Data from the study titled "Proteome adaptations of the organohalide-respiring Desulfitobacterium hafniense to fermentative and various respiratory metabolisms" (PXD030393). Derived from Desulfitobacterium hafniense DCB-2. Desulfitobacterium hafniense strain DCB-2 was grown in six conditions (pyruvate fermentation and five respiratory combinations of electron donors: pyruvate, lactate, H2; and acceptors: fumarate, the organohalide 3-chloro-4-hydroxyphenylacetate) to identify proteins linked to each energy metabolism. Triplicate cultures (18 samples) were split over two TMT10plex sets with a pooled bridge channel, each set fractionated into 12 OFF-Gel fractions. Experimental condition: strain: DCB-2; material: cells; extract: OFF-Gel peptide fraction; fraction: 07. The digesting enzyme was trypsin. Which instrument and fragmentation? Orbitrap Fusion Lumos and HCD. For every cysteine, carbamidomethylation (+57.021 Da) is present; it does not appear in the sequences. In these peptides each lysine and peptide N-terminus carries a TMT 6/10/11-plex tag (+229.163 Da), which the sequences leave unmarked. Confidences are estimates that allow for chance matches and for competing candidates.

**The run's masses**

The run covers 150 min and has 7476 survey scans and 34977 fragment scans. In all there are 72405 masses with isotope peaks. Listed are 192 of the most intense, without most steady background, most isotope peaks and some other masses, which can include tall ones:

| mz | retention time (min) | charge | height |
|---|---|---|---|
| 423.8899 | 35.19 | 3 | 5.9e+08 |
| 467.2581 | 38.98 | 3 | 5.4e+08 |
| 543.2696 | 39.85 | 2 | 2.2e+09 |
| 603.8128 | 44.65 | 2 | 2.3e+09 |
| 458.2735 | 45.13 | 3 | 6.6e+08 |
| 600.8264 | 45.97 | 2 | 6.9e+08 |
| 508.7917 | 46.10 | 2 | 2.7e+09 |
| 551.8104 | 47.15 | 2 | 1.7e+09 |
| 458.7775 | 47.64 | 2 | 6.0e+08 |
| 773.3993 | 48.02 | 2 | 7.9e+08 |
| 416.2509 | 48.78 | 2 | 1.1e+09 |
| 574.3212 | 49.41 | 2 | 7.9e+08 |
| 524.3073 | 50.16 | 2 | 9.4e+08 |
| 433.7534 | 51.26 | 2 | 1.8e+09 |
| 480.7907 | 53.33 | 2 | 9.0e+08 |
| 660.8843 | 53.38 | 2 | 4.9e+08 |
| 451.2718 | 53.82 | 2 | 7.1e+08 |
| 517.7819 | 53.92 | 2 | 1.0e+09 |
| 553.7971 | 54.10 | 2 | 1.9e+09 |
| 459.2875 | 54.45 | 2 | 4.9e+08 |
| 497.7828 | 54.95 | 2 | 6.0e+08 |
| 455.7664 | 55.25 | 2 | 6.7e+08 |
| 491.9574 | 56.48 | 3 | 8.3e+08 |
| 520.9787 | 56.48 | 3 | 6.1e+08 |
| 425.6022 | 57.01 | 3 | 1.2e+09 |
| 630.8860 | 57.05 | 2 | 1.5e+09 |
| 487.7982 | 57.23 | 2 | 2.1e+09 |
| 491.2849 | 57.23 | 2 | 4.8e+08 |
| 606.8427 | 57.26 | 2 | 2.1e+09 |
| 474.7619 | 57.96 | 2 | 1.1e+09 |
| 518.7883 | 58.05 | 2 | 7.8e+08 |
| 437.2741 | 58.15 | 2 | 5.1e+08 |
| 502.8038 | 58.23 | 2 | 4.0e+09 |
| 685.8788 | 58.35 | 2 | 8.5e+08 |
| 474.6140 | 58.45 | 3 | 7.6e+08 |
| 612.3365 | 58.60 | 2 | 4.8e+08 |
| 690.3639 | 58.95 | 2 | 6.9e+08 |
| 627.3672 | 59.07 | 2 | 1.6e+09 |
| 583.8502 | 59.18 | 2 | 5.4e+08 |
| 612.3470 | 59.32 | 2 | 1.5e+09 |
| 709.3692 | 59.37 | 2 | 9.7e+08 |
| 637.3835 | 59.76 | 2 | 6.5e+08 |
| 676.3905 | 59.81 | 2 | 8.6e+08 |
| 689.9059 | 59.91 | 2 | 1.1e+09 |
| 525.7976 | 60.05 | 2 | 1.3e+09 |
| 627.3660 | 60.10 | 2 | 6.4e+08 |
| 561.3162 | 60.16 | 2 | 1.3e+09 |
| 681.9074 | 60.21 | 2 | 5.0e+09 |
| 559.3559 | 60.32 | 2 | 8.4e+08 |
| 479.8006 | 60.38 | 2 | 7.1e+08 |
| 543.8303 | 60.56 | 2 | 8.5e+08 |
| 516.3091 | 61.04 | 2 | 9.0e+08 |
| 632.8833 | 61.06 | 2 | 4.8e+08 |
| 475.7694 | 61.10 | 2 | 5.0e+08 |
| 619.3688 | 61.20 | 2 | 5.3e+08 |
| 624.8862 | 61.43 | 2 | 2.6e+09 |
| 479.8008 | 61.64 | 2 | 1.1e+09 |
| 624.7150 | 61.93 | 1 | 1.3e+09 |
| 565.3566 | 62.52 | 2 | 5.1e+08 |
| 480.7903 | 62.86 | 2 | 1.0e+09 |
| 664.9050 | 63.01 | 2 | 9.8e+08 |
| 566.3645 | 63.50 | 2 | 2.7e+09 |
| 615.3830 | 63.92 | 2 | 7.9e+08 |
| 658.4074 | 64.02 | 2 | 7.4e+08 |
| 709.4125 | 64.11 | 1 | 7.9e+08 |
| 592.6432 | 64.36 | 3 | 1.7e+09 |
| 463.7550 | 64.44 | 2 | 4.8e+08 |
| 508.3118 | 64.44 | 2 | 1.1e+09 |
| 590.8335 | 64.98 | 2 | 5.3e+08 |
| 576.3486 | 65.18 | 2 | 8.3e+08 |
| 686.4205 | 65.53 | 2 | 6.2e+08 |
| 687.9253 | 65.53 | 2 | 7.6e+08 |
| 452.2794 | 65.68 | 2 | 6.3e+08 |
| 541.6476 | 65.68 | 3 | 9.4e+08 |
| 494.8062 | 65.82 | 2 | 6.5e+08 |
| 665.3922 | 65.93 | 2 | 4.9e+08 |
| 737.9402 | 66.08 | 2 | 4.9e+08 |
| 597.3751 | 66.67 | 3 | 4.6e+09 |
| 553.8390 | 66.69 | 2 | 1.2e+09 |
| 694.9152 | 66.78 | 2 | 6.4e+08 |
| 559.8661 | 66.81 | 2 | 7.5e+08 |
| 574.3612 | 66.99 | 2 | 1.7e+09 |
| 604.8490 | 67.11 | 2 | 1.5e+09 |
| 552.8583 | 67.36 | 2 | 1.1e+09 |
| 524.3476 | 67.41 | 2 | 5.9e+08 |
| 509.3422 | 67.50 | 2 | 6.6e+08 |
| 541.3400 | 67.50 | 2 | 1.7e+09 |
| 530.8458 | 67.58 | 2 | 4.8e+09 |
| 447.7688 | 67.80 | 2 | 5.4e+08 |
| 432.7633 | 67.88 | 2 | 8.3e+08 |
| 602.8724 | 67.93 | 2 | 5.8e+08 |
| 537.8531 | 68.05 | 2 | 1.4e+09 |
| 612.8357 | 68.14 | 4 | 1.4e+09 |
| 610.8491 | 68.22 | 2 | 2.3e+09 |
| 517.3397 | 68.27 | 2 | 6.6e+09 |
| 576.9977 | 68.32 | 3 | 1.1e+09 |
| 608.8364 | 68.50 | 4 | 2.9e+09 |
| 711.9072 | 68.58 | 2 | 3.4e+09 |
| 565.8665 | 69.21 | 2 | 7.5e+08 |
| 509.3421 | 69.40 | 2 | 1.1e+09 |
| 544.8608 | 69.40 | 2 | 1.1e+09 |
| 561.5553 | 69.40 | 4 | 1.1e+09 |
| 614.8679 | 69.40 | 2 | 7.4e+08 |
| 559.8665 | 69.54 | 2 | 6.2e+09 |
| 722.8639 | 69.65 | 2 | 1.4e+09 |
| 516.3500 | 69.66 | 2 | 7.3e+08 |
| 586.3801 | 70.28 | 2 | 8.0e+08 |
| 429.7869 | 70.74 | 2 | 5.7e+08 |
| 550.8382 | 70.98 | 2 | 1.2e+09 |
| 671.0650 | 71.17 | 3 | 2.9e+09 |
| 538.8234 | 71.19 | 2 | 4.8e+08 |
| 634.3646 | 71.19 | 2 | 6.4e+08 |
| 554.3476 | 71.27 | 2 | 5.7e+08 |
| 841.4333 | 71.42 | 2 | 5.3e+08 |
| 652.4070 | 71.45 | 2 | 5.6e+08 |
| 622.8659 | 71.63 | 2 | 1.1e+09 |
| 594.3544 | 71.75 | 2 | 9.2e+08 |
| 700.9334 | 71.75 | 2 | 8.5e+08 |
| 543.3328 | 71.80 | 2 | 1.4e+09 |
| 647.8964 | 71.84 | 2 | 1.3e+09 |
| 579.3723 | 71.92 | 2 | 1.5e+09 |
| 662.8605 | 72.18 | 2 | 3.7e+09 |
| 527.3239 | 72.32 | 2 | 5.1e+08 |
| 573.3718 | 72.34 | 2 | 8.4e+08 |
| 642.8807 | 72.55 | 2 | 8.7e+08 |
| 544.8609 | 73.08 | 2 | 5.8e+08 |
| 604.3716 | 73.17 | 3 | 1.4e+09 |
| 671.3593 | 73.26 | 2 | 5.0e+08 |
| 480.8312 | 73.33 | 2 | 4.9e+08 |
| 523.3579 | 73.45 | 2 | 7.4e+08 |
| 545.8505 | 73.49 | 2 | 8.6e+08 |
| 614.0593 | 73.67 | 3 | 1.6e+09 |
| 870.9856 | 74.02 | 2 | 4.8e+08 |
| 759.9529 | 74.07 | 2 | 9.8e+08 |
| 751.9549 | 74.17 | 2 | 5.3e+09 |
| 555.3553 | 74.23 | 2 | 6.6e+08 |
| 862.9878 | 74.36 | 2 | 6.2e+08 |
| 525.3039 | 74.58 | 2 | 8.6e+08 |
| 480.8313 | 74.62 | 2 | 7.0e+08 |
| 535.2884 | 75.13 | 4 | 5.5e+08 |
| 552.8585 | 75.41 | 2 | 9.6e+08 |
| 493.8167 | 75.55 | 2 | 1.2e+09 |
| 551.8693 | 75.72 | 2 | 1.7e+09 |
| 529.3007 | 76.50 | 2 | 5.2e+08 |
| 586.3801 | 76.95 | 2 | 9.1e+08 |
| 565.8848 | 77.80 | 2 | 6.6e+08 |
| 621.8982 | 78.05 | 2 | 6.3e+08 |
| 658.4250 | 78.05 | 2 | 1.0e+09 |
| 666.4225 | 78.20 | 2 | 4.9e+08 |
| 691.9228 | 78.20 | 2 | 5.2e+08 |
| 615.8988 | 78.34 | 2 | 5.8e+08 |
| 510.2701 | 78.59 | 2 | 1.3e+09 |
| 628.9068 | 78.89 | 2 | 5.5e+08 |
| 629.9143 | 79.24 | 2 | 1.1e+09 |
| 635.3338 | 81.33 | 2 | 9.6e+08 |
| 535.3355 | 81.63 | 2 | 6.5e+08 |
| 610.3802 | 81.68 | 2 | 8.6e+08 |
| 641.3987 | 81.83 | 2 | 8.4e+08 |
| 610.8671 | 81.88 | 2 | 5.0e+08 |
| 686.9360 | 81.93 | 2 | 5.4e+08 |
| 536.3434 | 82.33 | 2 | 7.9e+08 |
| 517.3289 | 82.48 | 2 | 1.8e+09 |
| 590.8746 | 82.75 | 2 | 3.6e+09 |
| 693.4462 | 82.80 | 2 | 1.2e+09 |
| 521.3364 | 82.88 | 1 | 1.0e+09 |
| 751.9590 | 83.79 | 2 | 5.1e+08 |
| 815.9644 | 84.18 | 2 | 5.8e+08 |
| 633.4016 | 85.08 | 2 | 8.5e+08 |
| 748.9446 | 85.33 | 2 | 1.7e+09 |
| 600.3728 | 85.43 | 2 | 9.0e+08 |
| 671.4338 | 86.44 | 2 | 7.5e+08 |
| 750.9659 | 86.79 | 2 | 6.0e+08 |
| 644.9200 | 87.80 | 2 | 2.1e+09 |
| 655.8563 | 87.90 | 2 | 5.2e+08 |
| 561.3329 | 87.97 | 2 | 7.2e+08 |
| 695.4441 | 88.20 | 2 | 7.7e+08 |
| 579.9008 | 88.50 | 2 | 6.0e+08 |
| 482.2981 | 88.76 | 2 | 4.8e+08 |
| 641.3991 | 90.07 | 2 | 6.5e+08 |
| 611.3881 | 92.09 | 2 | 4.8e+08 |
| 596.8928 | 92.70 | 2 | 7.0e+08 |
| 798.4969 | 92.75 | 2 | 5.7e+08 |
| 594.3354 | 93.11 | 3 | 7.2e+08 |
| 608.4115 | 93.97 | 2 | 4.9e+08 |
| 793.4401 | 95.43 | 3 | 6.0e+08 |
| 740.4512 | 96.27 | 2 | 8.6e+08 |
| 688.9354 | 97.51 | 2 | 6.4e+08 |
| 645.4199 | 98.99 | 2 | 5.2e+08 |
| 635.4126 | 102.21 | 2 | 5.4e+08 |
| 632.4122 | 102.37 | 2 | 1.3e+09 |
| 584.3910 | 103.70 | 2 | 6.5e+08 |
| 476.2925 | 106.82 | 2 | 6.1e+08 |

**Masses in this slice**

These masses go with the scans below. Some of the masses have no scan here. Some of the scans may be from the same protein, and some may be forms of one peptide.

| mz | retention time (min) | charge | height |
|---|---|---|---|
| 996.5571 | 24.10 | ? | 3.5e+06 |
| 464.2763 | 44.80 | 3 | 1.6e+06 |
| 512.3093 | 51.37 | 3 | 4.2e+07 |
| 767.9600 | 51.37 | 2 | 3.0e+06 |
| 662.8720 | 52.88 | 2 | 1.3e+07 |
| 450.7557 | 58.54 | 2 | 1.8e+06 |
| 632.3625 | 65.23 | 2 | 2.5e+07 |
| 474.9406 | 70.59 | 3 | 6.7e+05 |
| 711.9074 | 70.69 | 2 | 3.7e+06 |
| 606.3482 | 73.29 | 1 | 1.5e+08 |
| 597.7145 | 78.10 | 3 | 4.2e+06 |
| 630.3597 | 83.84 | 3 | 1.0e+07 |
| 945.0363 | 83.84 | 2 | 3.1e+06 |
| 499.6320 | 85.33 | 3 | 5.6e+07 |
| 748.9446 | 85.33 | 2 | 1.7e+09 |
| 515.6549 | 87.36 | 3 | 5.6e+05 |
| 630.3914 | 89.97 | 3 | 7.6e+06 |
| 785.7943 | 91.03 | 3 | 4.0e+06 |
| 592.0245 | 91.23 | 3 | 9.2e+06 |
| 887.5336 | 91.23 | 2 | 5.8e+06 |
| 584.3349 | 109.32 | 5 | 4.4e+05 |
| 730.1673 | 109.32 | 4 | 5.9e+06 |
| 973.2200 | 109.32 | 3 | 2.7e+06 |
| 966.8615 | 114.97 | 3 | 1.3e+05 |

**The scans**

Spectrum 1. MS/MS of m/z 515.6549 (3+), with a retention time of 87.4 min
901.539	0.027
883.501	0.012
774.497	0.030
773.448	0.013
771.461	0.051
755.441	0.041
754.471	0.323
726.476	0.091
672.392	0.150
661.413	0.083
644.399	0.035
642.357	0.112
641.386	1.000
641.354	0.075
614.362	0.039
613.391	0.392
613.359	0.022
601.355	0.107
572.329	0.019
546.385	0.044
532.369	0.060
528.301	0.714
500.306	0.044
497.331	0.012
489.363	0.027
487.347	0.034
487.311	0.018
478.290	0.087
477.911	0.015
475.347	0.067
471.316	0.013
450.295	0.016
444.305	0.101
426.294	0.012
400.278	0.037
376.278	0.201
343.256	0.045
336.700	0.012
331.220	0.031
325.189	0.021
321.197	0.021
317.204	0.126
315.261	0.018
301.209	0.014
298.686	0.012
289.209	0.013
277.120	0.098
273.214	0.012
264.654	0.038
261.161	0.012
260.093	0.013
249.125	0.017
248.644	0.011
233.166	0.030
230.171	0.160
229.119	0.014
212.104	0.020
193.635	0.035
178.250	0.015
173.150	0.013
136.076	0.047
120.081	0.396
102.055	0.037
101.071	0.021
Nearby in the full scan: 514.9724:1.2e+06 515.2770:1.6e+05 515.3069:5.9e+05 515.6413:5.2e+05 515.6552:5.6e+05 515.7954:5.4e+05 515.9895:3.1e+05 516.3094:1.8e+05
ID: AVSNAVIDAVK [firm, 99%]
Source protein: Putative cell wall binding repeat 2-containing protein (Dhaf_4483, B8FWI6)
Marked peaks: 230.17: whole tag, 273.21: a1, 301.21: b1, 376.28: y1, 400.28: b2, 475.35: y2, 487.31: b3, 546.39: y3, 601.36: b4, 614.36: y10-NH3^2, 644.40: a5, 661.41: y4, 672.39: b5, 771.46: b6, 774.50: y5

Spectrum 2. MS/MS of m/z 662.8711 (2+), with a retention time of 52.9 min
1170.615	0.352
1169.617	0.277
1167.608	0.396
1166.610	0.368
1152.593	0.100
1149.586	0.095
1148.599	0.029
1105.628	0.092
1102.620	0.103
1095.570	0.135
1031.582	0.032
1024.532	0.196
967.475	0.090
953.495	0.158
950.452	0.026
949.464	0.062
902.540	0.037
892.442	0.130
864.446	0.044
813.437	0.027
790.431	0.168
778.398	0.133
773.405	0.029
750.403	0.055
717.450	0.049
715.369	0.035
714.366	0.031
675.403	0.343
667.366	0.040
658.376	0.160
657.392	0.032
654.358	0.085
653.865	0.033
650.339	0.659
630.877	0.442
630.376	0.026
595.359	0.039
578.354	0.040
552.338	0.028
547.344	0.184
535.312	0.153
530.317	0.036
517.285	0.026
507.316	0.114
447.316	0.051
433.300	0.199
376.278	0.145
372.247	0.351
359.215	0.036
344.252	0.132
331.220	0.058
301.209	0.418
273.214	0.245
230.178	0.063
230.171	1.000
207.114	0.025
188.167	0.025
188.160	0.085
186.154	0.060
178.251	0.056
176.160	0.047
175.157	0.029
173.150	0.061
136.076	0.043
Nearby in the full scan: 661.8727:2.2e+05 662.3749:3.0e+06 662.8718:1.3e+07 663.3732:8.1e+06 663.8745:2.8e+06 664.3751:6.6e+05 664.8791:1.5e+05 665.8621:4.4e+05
ID: AAYDQNGK [firm, 99%]
Source protein: Putative cell wall binding repeat 2-containing protein (Dhaf_4483, B8FWI6)
Marked peaks: 136.08: imm. Y, 230.17: whole tag, 273.21: a1, 301.21: b1, 344.25: a2, 372.25: b2, 376.28: y1, 433.30: y2, 507.32: a3, 530.32: y3-NH3, 535.31: b3, 547.34: y3, 650.34: b4, 653.87: precursor-H2O^2, 654.36: precursor-NH3^2, 657.39: y4-H2O, 658.38: y4-NH3, 675.40: y4, 750.40: a5, 773.41: y5-NH3, 778.40: b5, 790.43: y5, 864.45: a6, 892.44: b6, 949.46: b7, 953.50: y6, 1024.53: y7

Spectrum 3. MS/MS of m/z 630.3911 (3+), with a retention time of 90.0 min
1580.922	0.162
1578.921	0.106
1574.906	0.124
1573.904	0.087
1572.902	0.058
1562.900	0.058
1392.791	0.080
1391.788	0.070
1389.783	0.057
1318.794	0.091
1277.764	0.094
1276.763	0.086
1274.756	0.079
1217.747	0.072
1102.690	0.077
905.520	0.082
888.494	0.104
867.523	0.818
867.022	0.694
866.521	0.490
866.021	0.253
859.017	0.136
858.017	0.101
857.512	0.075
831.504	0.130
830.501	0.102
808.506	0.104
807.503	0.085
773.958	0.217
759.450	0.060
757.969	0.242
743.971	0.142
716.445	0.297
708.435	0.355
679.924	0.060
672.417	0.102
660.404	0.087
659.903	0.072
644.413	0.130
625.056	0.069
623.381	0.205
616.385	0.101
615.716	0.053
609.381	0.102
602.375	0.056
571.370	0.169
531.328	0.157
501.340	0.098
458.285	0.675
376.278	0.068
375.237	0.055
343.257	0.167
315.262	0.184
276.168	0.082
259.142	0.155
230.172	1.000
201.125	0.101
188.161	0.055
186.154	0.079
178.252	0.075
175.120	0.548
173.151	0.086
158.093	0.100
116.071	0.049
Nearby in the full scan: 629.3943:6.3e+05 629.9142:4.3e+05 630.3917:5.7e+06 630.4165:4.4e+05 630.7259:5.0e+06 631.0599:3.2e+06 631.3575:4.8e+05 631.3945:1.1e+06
ID: IDITSEKLGVVTR [firm, 99%]
Source protein: Putative cell wall binding repeat 2-containing protein (Dhaf_4483, B8FWI6)
Marked peaks: 158.09: y1-NH3, 175.12: y1, 201.13: VT internal, 230.17: whole tag, 259.14: y2-NH3, 276.17: y2, 315.26: a1, 343.26: b1, 375.24: y3, 458.29: b2, 501.34: y7^2, 531.33: y5, 571.37: b3, 609.38: y9^2, 623.38: b7^2, 644.41: y6, 659.90: y10^2, 660.40: y10^2 M+1, 672.42: b4, 679.92: b8^2, 708.44: b9^2, 716.45: y11^2, 757.97: b10^2, 759.45: b5, 773.96: y12^2, 807.50: b11^2, 888.49: b6, 1217.75: y9, 1318.79: y10

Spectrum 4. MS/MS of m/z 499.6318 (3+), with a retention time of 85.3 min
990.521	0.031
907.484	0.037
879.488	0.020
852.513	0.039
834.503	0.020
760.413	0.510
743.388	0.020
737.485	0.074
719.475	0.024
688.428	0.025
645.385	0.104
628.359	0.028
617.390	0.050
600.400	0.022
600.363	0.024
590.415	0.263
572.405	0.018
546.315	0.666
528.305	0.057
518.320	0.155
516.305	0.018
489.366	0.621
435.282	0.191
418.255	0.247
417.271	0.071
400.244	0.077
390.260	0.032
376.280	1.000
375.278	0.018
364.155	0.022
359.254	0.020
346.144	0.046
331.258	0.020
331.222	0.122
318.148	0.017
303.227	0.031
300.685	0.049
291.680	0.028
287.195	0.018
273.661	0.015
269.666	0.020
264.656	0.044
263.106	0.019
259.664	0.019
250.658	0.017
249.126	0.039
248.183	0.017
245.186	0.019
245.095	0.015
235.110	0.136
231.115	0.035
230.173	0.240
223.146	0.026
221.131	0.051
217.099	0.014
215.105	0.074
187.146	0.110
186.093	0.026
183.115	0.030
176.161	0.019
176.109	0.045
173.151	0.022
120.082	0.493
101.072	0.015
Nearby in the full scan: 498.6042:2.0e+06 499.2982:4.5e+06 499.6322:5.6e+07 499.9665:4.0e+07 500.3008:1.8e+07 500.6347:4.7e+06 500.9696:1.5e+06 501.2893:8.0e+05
ID: TSQVDFTLK [firm, 99%]
Source protein: Putative cell wall binding repeat 2-containing protein (Dhaf_4483, B8FWI6)
Marked peaks: 101.07: imm. Q, 120.08: imm. F, 215.11: VD internal, 221.13: FT-CO internal, 230.17: whole tag, 231.12: FT-H2O internal, 235.11: DF-CO internal, 245.19: y2^2, 249.13: FT internal, 263.11: DF internal, 287.20: y3-NH3^2, 303.23: a1, 331.22: b1, 346.14: DFT-H2O internal, 359.25: y1-NH3, 364.16: DFT internal, 376.28: y1, 390.26: a2, 400.24: b2-H2O, 418.26: b2, 489.37: y2, 518.32: a3, 528.31: b3-H2O, 546.32: b3, 572.41: y3-H2O, 590.42: y3, 617.39: a4, 628.36: b4-NH3, 645.39: b4, 719.48: y4-H2O, 737.49: y4, 743.39: b5-NH3, 760.41: b5, 834.50: y5-H2O, 852.51: y5, 879.49: a6, 907.48: b6, 990.52: b7-H2O

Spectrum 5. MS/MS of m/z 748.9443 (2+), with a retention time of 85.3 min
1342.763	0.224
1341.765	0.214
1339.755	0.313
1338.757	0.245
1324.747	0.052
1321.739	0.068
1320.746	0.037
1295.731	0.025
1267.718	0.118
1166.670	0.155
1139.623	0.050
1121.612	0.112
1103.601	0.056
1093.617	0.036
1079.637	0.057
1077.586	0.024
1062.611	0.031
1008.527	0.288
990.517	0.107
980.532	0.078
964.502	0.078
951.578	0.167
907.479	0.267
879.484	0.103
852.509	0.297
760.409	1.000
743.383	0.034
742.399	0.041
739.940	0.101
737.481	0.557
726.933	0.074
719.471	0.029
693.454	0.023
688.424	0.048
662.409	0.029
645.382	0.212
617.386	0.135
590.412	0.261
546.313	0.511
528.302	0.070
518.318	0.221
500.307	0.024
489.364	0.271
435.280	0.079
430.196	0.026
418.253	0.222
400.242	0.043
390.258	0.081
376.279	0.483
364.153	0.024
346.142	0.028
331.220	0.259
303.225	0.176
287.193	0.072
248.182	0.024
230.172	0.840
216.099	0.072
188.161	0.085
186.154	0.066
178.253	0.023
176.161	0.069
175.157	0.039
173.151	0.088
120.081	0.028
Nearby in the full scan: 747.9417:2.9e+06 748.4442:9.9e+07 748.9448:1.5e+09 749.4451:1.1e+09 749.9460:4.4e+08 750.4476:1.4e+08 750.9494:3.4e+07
Same neutral mass as scan 4, in a different charge state and at about the same time. The peaks in common include scan 4's b4, b5, b6, y1, y2, y3, y4 and y5.
ID: TSQVDFTLK [firm, 99%]
Source protein: Putative cell wall binding repeat 2-containing protein (Dhaf_4483, B8FWI6)
Marked peaks: 120.08: imm. F, 216.10: SQ internal, 230.17: whole tag, 303.23: a1, 331.22: b1, 346.14: DFT-H2O internal, 364.15: DFT internal, 376.28: y1, 390.26: a2, 400.24: b2-H2O, 418.25: b2, 430.20: SQVD internal, 489.36: y2, 518.32: a3, 528.30: b3-H2O, 546.31: b3, 590.41: y3, 617.39: a4, 645.38: b4, 719.47: y4-H2O, 737.48: y4, 739.94: precursor-H2O^2, 742.40: b5-H2O, 743.38: b5-NH3, 760.41: b5, 852.51: y5, 879.48: a6, 907.48: b6, 951.58: y6, 980.53: a7, 990.52: b7-H2O, 1008.53: b7, 1062.61: y7-NH3, 1079.64: y7, 1093.62: a8, 1103.60: b8-H2O, 1121.61: b8, 1166.67: y8

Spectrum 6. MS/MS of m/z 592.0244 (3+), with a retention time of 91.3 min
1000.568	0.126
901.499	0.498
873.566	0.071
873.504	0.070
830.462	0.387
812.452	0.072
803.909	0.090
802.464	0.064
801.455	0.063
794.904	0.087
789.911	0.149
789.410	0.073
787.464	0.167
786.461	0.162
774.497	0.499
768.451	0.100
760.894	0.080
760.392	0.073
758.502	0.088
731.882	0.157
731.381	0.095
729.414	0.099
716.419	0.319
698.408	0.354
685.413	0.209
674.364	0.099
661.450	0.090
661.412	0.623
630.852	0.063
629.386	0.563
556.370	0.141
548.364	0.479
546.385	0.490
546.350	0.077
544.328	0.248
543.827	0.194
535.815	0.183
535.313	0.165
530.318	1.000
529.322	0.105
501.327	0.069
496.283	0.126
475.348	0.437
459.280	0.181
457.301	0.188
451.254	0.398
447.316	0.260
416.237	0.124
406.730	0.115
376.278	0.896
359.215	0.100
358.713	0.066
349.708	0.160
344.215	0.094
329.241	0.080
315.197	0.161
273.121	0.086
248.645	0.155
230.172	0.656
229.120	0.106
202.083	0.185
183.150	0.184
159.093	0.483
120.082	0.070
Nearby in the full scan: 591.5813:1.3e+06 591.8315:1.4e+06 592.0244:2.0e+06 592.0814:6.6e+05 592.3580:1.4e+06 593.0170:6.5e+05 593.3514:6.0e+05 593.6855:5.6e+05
Relative to scan 1, the neutral mass is about 229.11 Da heavier. The peaks in common include scan 1's y1, y2, y3, y4 and y5. Moved by the same mass: that scan's b1 to 530.32 (b4 here), b2 to 629.39 (b5 here), b3 to 716.42 (b6 here), b4 to 830.46 (b7 here), b5 to 901.50 (b8 here).
ID: GTAAVSNAVIDAVK [firm, 99%]
Source protein: Putative cell wall binding repeat 2-containing protein (Dhaf_4483, B8FWI6)
Marked peaks: 202.08: SN internal, 229.12: ID internal, 230.17: whole tag, 273.12: SNA internal, 376.28: y1, 459.28: b3, 475.35: y2, 530.32: b4, 546.39: y3, 629.39: b5, 661.41: y4, 698.41: b6-H2O, 716.42: b6, 774.50: y5, 802.46: a7, 812.45: b7-H2O, 830.46: b7, 873.50: a8, 873.57: y6, 901.50: b8, 1000.57: b9

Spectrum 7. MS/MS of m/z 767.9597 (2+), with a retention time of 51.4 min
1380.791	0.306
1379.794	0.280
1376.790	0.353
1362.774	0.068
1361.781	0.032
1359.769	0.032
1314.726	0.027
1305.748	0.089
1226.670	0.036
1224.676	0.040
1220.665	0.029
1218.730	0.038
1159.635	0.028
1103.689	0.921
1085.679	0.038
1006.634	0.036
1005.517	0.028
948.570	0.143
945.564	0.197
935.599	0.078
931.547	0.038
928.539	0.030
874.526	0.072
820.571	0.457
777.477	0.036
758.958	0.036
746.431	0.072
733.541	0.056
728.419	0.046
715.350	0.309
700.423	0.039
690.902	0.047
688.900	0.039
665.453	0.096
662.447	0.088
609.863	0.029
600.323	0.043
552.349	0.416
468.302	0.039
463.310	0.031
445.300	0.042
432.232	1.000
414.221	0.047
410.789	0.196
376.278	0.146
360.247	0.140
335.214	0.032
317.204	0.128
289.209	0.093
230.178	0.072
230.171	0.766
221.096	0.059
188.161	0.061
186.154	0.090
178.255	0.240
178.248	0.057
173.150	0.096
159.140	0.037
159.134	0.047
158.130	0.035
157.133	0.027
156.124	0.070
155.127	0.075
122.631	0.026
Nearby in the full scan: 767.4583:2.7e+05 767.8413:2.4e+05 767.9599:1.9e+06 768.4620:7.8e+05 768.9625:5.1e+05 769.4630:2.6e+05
ID: SDPADSKK [firm, 99%]
Source protein: Putative cell wall binding repeat 2-containing protein (Dhaf_4483, B8FWI6)
Marked peaks: 230.17: whole tag, 289.21: a1, 317.20: b1, 376.28: y1, 414.22: b2-H2O, 432.23: b2, 445.30: SK internal, 468.30: y4^2, 552.35: y6^2, 600.32: b4, 609.86: y7^2, 715.35: b5, 728.42: PADSK internal, 733.54: y2, 758.96: precursor-H2O^2, 820.57: y3, 935.60: y4, 1006.63: y5, 1085.68: y6-H2O, 1103.69: y6, 1159.64: b7

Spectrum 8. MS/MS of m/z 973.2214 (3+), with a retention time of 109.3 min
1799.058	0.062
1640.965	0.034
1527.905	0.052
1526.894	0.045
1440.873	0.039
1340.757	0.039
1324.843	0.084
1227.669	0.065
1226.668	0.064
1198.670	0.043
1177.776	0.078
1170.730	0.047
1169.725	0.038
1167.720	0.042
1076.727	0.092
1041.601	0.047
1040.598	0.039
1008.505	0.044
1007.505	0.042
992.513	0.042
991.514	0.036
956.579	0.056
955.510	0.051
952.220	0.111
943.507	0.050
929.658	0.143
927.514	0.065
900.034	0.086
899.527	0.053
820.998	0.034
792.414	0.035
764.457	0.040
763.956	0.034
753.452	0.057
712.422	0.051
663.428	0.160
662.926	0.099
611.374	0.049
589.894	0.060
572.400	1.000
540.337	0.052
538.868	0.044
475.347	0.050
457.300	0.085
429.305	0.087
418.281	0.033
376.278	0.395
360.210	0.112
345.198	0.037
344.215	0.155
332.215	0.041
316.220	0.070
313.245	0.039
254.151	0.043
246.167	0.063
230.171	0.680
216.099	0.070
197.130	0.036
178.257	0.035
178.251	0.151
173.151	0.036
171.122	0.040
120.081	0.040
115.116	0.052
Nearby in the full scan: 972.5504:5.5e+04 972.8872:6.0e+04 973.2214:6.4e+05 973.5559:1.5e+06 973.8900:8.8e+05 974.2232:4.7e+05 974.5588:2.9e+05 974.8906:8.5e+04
ID: NLM(+31.99)ATSQIGTLSDFTFKPVK [good, 90%]
Source protein: Putative cell wall binding repeat 2-containing protein (Dhaf_4483, B8FWI6)
Marked peaks: 120.08: imm. F, 197.13: PV internal, 216.10: SQ internal, 230.17: whole tag, 316.22: a1, 344.22: b1, 376.28: y1, 429.31: a2, 457.30: b2, 475.35: y2, 538.87: y5^2, 572.40: y3, 662.93: y7^2, 663.43: y7^2 M+1, 753.45: FTFK internal, 763.96: y9^2, 764.46: y9^2 M+1, 792.41: b5, 899.53: y12^2, 900.03: y12^2 M+1, 929.66: y4, 1007.51: b7, 1008.51: b7 M+1, 1076.73: y5, 1177.78: y6, 1324.84: y7, 1526.89: y9, 1527.91: y9 M+1

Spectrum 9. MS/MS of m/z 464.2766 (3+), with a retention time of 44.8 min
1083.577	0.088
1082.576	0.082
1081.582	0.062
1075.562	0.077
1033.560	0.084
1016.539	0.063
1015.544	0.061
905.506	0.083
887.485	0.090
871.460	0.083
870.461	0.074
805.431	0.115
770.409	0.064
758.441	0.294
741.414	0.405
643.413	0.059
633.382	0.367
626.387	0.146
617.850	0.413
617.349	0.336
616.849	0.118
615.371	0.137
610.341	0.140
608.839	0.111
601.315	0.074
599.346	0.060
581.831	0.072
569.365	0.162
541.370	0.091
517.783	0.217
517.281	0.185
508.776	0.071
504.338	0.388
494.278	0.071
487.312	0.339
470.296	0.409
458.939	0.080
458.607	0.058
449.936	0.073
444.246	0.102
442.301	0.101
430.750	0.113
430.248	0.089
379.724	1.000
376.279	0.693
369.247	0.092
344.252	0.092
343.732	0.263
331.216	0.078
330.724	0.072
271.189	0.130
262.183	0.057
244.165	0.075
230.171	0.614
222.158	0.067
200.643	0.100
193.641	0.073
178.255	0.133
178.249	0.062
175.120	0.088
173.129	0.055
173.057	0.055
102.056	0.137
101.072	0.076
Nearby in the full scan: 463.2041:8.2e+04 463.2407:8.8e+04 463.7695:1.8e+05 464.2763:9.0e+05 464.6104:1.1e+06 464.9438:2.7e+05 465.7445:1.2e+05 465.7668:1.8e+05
ID: RTVGDEQK [firm, 99%]
Source protein: Putative cell wall binding repeat 2-containing protein (Dhaf_4483, B8FWI6)
Marked peaks: 101.07: imm. Q, 102.06: imm. E, 173.06: GD internal, 193.64: b1^2, 230.17: whole tag, 244.17: b2^2, 376.28: y1, 379.72: b5^2, 444.25: b6^2, 470.30: b2-NH3, 487.31: y2-NH3, 504.34: y2, 569.37: b3-NH3, 615.37: y3-H2O, 626.39: b4-NH3, 633.38: y3, 643.41: b4, 741.41: b5-NH3, 758.44: b5, 805.43: y5, 870.46: b6-NH3, 871.46: b6-NH3 M+1, 887.49: b6, 1015.54: b7, 1016.54: b7 M+1

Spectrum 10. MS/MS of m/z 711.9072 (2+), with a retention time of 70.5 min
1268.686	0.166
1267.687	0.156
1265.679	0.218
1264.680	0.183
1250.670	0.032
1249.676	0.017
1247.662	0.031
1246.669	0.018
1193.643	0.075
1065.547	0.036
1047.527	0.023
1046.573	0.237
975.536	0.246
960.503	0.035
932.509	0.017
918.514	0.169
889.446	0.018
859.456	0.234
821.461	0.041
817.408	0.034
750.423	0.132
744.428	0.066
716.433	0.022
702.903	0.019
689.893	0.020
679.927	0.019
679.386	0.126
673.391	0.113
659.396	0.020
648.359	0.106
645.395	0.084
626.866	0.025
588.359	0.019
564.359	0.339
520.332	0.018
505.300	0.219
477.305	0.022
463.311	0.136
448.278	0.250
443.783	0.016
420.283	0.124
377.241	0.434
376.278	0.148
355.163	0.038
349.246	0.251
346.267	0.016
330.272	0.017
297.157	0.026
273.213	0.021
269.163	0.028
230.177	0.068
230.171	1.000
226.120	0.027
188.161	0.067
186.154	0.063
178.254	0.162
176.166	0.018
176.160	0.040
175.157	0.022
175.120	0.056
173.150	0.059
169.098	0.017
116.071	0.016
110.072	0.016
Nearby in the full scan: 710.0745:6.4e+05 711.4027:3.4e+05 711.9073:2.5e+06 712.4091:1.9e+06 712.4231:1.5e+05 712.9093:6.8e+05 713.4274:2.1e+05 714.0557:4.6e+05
ID: FAGPAADTSK [firm, 99%]
Source protein: Putative cell wall binding repeat 2-containing protein (Dhaf_4483, B8FWI6)
Marked peaks: 169.10: PA internal, 226.12: AGP internal, 230.17: whole tag, 297.16: AGPA internal, 349.25: a1, 355.16: PAAD internal, 376.28: y1, 377.24: b1, 420.28: a2, 448.28: b2, 463.31: y2, 477.31: a3, 505.30: b3, 564.36: y3, 645.40: a5, 673.39: b5, 679.39: y4, 702.90: precursor-H2O^2, 716.43: a6, 744.43: b6, 750.42: y5, 821.46: y6, 859.46: b7, 918.51: y7, 932.51: a8, 960.50: b8, 975.54: y8, 1046.57: y9, 1047.53: b9

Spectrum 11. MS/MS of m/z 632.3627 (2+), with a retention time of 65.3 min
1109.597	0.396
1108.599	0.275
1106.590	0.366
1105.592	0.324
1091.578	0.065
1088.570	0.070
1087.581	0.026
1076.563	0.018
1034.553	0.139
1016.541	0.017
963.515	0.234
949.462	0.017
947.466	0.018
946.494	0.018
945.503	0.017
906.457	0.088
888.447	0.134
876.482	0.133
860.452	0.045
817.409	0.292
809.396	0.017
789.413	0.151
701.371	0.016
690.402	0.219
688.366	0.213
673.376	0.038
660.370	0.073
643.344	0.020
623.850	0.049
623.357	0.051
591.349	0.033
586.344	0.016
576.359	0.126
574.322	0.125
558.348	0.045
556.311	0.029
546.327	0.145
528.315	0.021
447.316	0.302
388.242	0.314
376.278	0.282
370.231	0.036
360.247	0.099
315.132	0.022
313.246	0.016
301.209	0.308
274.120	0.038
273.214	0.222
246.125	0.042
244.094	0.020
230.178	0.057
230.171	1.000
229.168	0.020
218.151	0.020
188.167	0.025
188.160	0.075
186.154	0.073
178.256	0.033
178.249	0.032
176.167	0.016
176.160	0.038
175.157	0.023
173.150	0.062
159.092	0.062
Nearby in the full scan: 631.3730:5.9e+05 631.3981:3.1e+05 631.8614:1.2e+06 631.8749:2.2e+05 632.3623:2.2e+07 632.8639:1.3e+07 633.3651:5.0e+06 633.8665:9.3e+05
ID: ASWNEAK [firm, 99%]
Source protein: Putative cell wall binding repeat 2-containing protein (Dhaf_4483, B8FWI6)
Marked peaks: 159.09: imm. W, 230.17: whole tag, 244.09: NE internal, 246.13: SW-CO internal, 273.21: a1, 274.12: SW internal, 301.21: b1, 315.13: NEA internal, 360.25: a2, 370.23: b2-H2O, 376.28: y1, 388.24: b2, 447.32: y2, 546.33: a3, 556.31: b3-H2O, 558.35: y3-H2O, 574.32: b3, 576.36: y3, 623.36: precursor-H2O^2, 623.85: precursor-NH3^2, 660.37: a4, 673.38: y4-NH3, 688.37: b4, 690.40: y4, 789.41: a5, 817.41: b5, 860.45: a6, 876.48: y5, 888.45: b6, 945.50: y6-H2O, 946.49: y6-NH3, 963.52: y6

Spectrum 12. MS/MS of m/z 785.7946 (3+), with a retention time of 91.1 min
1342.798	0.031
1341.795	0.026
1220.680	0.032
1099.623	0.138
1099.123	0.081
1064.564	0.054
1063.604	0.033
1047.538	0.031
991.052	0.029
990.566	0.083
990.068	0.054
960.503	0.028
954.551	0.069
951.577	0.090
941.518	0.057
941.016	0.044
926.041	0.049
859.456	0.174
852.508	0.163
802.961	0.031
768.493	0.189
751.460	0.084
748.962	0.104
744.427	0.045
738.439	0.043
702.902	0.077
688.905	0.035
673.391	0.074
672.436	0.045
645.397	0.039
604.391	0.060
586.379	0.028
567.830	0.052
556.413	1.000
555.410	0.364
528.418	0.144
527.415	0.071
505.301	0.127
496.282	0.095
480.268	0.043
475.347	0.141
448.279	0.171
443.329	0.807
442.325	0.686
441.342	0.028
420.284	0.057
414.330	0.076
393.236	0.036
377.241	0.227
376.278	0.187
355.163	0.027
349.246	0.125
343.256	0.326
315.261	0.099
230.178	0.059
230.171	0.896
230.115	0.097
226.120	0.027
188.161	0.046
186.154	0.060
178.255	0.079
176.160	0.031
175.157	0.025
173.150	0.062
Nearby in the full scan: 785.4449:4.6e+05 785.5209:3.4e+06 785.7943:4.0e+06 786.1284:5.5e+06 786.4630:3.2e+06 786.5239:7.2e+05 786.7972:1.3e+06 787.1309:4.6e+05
Against scan 10, the neutral mass is about 932.56 Da heavier. The peaks in common include that scan's b2, b3, b5, b6, b7, b8, b9 and y1.
ID: FAGPAADTSKVTFEVK [firm, 99%]
Source protein: Putative cell wall binding repeat 2-containing protein (Dhaf_4483, B8FWI6)
Marked peaks: 226.12: AGP internal, 230.17: whole tag, 349.25: a1, 355.16: PAAD internal, 376.28: y1, 377.24: b1, 420.28: a2, 448.28: b2, 475.35: y2, 505.30: b3, 586.38: y3-H2O, 604.39: y3, 645.40: a5, 673.39: b5, 702.90: b10^2, 744.43: b6, 748.96: y9^2, 751.46: y4, 802.96: b12^2, 852.51: y5, 859.46: b7, 926.04: y13^2, 941.02: b14^2, 941.52: b14^2 M+1, 951.58: y6, 954.55: y14^2, 960.50: b8, 990.07: y15^2, 990.57: y15^2 M+1, 1047.54: b9

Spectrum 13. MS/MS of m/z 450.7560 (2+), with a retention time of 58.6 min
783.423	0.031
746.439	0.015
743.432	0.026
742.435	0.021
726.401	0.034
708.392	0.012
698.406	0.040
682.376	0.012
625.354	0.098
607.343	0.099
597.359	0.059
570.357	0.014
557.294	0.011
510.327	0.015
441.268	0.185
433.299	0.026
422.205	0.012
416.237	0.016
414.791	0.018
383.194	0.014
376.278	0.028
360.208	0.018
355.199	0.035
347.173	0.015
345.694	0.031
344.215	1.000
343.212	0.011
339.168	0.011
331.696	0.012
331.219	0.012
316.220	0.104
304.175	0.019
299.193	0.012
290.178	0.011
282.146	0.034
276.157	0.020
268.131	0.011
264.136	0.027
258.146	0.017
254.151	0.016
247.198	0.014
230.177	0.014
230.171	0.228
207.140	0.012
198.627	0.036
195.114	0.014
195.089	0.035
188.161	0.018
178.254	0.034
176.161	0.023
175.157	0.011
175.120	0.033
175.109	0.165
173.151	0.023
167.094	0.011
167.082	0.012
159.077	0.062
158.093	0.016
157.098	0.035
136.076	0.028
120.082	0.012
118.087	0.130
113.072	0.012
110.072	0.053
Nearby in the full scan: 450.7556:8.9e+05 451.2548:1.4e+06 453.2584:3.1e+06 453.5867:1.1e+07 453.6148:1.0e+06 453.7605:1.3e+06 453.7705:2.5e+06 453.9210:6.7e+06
ID: NPPSTGV [good, 90%]
Source protein: Putative cell wall binding repeat 2-containing protein (Dhaf_4483, B8FWI6)
Marked peaks: 118.09: y1, 157.10: y2-H2O, 159.08: TG internal, 175.11: y2, 195.11: PP internal, 230.17: whole tag, 258.15: y3-H2O, 264.14: PPS-H2O internal, 276.16: y3, 282.15: PPS internal, 316.22: a1, 344.22: b1, 383.19: PPST internal, 441.27: b2, 510.33: a3, 557.29: y6, 597.36: a4, 607.34: b4-H2O, 625.35: b4, 698.41: a5, 708.39: b5-H2O, 726.40: b5, 783.42: b6

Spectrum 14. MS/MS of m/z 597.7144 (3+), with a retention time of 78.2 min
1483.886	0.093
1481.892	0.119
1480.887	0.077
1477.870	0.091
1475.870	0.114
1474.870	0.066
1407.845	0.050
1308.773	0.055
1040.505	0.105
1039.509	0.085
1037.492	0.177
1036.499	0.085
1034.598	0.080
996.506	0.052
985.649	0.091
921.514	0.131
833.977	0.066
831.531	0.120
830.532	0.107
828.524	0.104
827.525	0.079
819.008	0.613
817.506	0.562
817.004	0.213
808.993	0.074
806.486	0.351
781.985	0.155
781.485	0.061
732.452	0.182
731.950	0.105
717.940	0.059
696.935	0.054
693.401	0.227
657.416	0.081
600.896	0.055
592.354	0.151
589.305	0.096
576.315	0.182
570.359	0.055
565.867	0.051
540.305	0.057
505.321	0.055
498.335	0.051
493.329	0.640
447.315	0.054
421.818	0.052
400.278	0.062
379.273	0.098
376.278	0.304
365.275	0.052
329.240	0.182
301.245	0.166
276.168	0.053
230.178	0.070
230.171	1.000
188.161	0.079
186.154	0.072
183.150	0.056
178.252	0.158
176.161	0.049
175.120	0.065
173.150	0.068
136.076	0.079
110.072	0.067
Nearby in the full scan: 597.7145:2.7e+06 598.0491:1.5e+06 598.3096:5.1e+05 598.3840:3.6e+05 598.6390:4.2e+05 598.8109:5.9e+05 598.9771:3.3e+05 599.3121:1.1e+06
ID: VAKIDITSEK [firm, 99%]
Source protein: Putative cell wall binding repeat 2-containing protein (Dhaf_4483, B8FWI6)
Marked peaks: 230.17: whole tag, 301.25: a1, 329.24: b1, 376.28: y1, 379.27: b3^2, 400.28: b2, 493.33: b5^2, 505.32: y2, 592.35: y3, 657.42: AKID internal, 693.40: y4, 731.95: y9^2, 732.45: y9^2 M+1, 806.49: y5, 921.51: y6, 985.65: b5, 1034.60: y7

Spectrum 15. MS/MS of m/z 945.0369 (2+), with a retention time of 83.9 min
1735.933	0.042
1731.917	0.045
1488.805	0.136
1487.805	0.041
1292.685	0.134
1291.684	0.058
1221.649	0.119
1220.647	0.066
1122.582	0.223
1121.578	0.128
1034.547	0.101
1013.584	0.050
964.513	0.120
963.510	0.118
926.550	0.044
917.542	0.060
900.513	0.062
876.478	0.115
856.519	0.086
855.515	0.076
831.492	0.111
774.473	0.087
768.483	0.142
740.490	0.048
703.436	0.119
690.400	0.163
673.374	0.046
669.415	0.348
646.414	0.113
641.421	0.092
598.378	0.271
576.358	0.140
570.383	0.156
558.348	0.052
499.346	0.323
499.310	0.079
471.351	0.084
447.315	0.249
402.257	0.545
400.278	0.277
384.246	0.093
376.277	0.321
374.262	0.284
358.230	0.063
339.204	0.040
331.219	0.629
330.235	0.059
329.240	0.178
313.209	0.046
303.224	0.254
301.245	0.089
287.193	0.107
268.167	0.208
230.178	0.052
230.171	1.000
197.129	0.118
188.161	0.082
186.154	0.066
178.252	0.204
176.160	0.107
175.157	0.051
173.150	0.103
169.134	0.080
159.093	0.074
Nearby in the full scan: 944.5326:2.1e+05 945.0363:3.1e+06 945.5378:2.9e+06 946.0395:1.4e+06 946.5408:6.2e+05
Compared with scan 11, this peptide measures about 625.35 Da heavier. Recurring here: that scan's y1, y2, y3, y4, y5 and y6. Moved by the same mass: that scan's b1 to 926.55 (b8 here), b2 to 1013.58 (b9 here).
ID: TAPVAVSASWNEAK [firm, 99%]
Source protein: Putative cell wall binding repeat 2-containing protein (Dhaf_4483, B8FWI6)
Marked peaks: 159.09: imm. W, 169.13: PV-CO internal, 197.13: PV internal, 230.17: whole tag, 268.17: APV internal, 303.22: a1, 331.22: b1, 339.20: APVA internal, 374.26: a2, 376.28: y1, 384.25: b2-H2O, 402.26: b2, 447.32: y2, 499.31: b3, 558.35: y3-H2O, 570.38: a4, 576.36: y3, 598.38: b4, 641.42: a5, 669.42: b5, 673.37: y4-NH3, 690.40: y4, 740.49: a6, 768.48: b6, 855.52: b7, 876.48: y5, 926.55: b8, 963.51: y6, 964.51: y6 M+1, 1013.58: b9, 1034.55: y7, 1121.58: y8, 1220.65: y9, 1291.68: y10, 1487.81: y12

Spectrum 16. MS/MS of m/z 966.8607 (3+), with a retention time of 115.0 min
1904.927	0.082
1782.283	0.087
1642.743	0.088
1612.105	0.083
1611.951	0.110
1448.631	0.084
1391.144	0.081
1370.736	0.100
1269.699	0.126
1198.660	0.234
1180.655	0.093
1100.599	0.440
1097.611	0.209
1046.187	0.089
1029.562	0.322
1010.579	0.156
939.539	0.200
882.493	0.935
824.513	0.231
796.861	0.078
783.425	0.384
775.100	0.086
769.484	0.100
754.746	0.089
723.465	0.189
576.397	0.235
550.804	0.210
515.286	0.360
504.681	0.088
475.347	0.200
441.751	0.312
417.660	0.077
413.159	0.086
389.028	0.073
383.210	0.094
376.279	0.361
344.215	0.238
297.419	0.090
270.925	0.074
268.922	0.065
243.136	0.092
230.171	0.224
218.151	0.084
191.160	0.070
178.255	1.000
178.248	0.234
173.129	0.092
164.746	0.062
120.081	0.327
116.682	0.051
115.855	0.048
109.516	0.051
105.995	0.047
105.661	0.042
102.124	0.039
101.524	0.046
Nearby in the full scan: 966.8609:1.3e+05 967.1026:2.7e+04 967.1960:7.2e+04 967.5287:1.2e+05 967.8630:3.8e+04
ID: NPPSTGVFALESVTATSADTFTVK [firm, 99%]
Source protein: Putative cell wall binding repeat 2-containing protein (Dhaf_4483, B8FWI6)
Marked peaks: 120.08: imm. F, 230.17: whole tag, 243.14: LE internal, 344.22: b1, 376.28: y1, 475.35: y2, 576.40: y3, 723.47: y4, 783.43: b6, 824.51: y5, 882.49: b7, 939.54: y6, 1010.58: y7, 1029.56: b8, 1097.61: y8, 1100.60: b9, 1180.66: y9-H2O, 1198.66: y9, 1269.70: y10, 1370.74: y11

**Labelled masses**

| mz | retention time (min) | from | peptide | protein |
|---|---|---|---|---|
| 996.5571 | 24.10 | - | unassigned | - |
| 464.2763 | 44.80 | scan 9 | RTVGDEQK | Putative cell wall binding repeat 2-containing protein (B8FWI6) |
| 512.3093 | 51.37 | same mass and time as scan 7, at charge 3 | SDPADSKK | Putative cell wall binding repeat 2-containing protein (B8FWI6) |
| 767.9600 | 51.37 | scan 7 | SDPADSKK | Putative cell wall binding repeat 2-containing protein (B8FWI6) |
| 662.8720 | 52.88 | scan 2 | AAYDQNGK | Putative cell wall binding repeat 2-containing protein (B8FWI6) |
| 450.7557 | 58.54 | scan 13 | NPPSTGV | Putative cell wall binding repeat 2-containing protein (B8FWI6) |
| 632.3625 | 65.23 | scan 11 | ASWNEAK | Putative cell wall binding repeat 2-containing protein (B8FWI6) |
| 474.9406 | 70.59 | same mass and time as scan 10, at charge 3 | FAGPAADTSK | Putative cell wall binding repeat 2-containing protein (B8FWI6) |
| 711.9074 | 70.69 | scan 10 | FAGPAADTSK | Putative cell wall binding repeat 2-containing protein (B8FWI6) |
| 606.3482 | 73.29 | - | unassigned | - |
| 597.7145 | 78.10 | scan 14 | VAKIDITSEK | Putative cell wall binding repeat 2-containing protein (B8FWI6) |
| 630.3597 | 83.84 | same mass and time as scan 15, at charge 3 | TAPVAVSASWNEAK | Putative cell wall binding repeat 2-containing protein (B8FWI6) |
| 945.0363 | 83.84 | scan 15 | TAPVAVSASWNEAK | Putative cell wall binding repeat 2-containing protein (B8FWI6) |
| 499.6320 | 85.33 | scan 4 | TSQVDFTLK | Putative cell wall binding repeat 2-containing protein (B8FWI6) |
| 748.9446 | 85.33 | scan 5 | TSQVDFTLK | Putative cell wall binding repeat 2-containing protein (B8FWI6) |
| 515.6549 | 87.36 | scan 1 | AVSNAVIDAVK | Putative cell wall binding repeat 2-containing protein (B8FWI6) |
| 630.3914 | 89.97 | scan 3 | IDITSEKLGVVTR | Putative cell wall binding repeat 2-containing protein (B8FWI6) |
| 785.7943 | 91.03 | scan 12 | FAGPAADTSKVTFEVK | Putative cell wall binding repeat 2-containing protein (B8FWI6) |
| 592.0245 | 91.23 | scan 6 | GTAAVSNAVIDAVK | Putative cell wall binding repeat 2-containing protein (B8FWI6) |
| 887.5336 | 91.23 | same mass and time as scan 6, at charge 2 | GTAAVSNAVIDAVK | Putative cell wall binding repeat 2-containing protein (B8FWI6) |
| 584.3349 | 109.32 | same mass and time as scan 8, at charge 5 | NLM(+31.99)ATSQIGTLSDFTFKPVK | Putative cell wall binding repeat 2-containing protein (B8FWI6) |
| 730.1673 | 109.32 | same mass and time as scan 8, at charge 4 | NLM(+31.99)ATSQIGTLSDFTFKPVK | Putative cell wall binding repeat 2-containing protein (B8FWI6) |
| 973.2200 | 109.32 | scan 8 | NLM(+31.99)ATSQIGTLSDFTFKPVK | Putative cell wall binding repeat 2-containing protein (B8FWI6) |
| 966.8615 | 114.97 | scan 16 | NPPSTGVFALESVTATSADTFTVK | Putative cell wall binding repeat 2-containing protein (B8FWI6) |

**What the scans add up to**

- Scans 1, 2, 3, 4, 5, 6, 7, 8, 9, 10, 11, 12, 13, 14, 15 and 16: 15 peptides of Putative cell wall binding repeat 2-containing protein (Dhaf_4483, B8FWI6). These scans cover residues 289-342, 345-358, 397-419, 494-513, 577-584, 613-621 and 649-656 of its 1135 residues.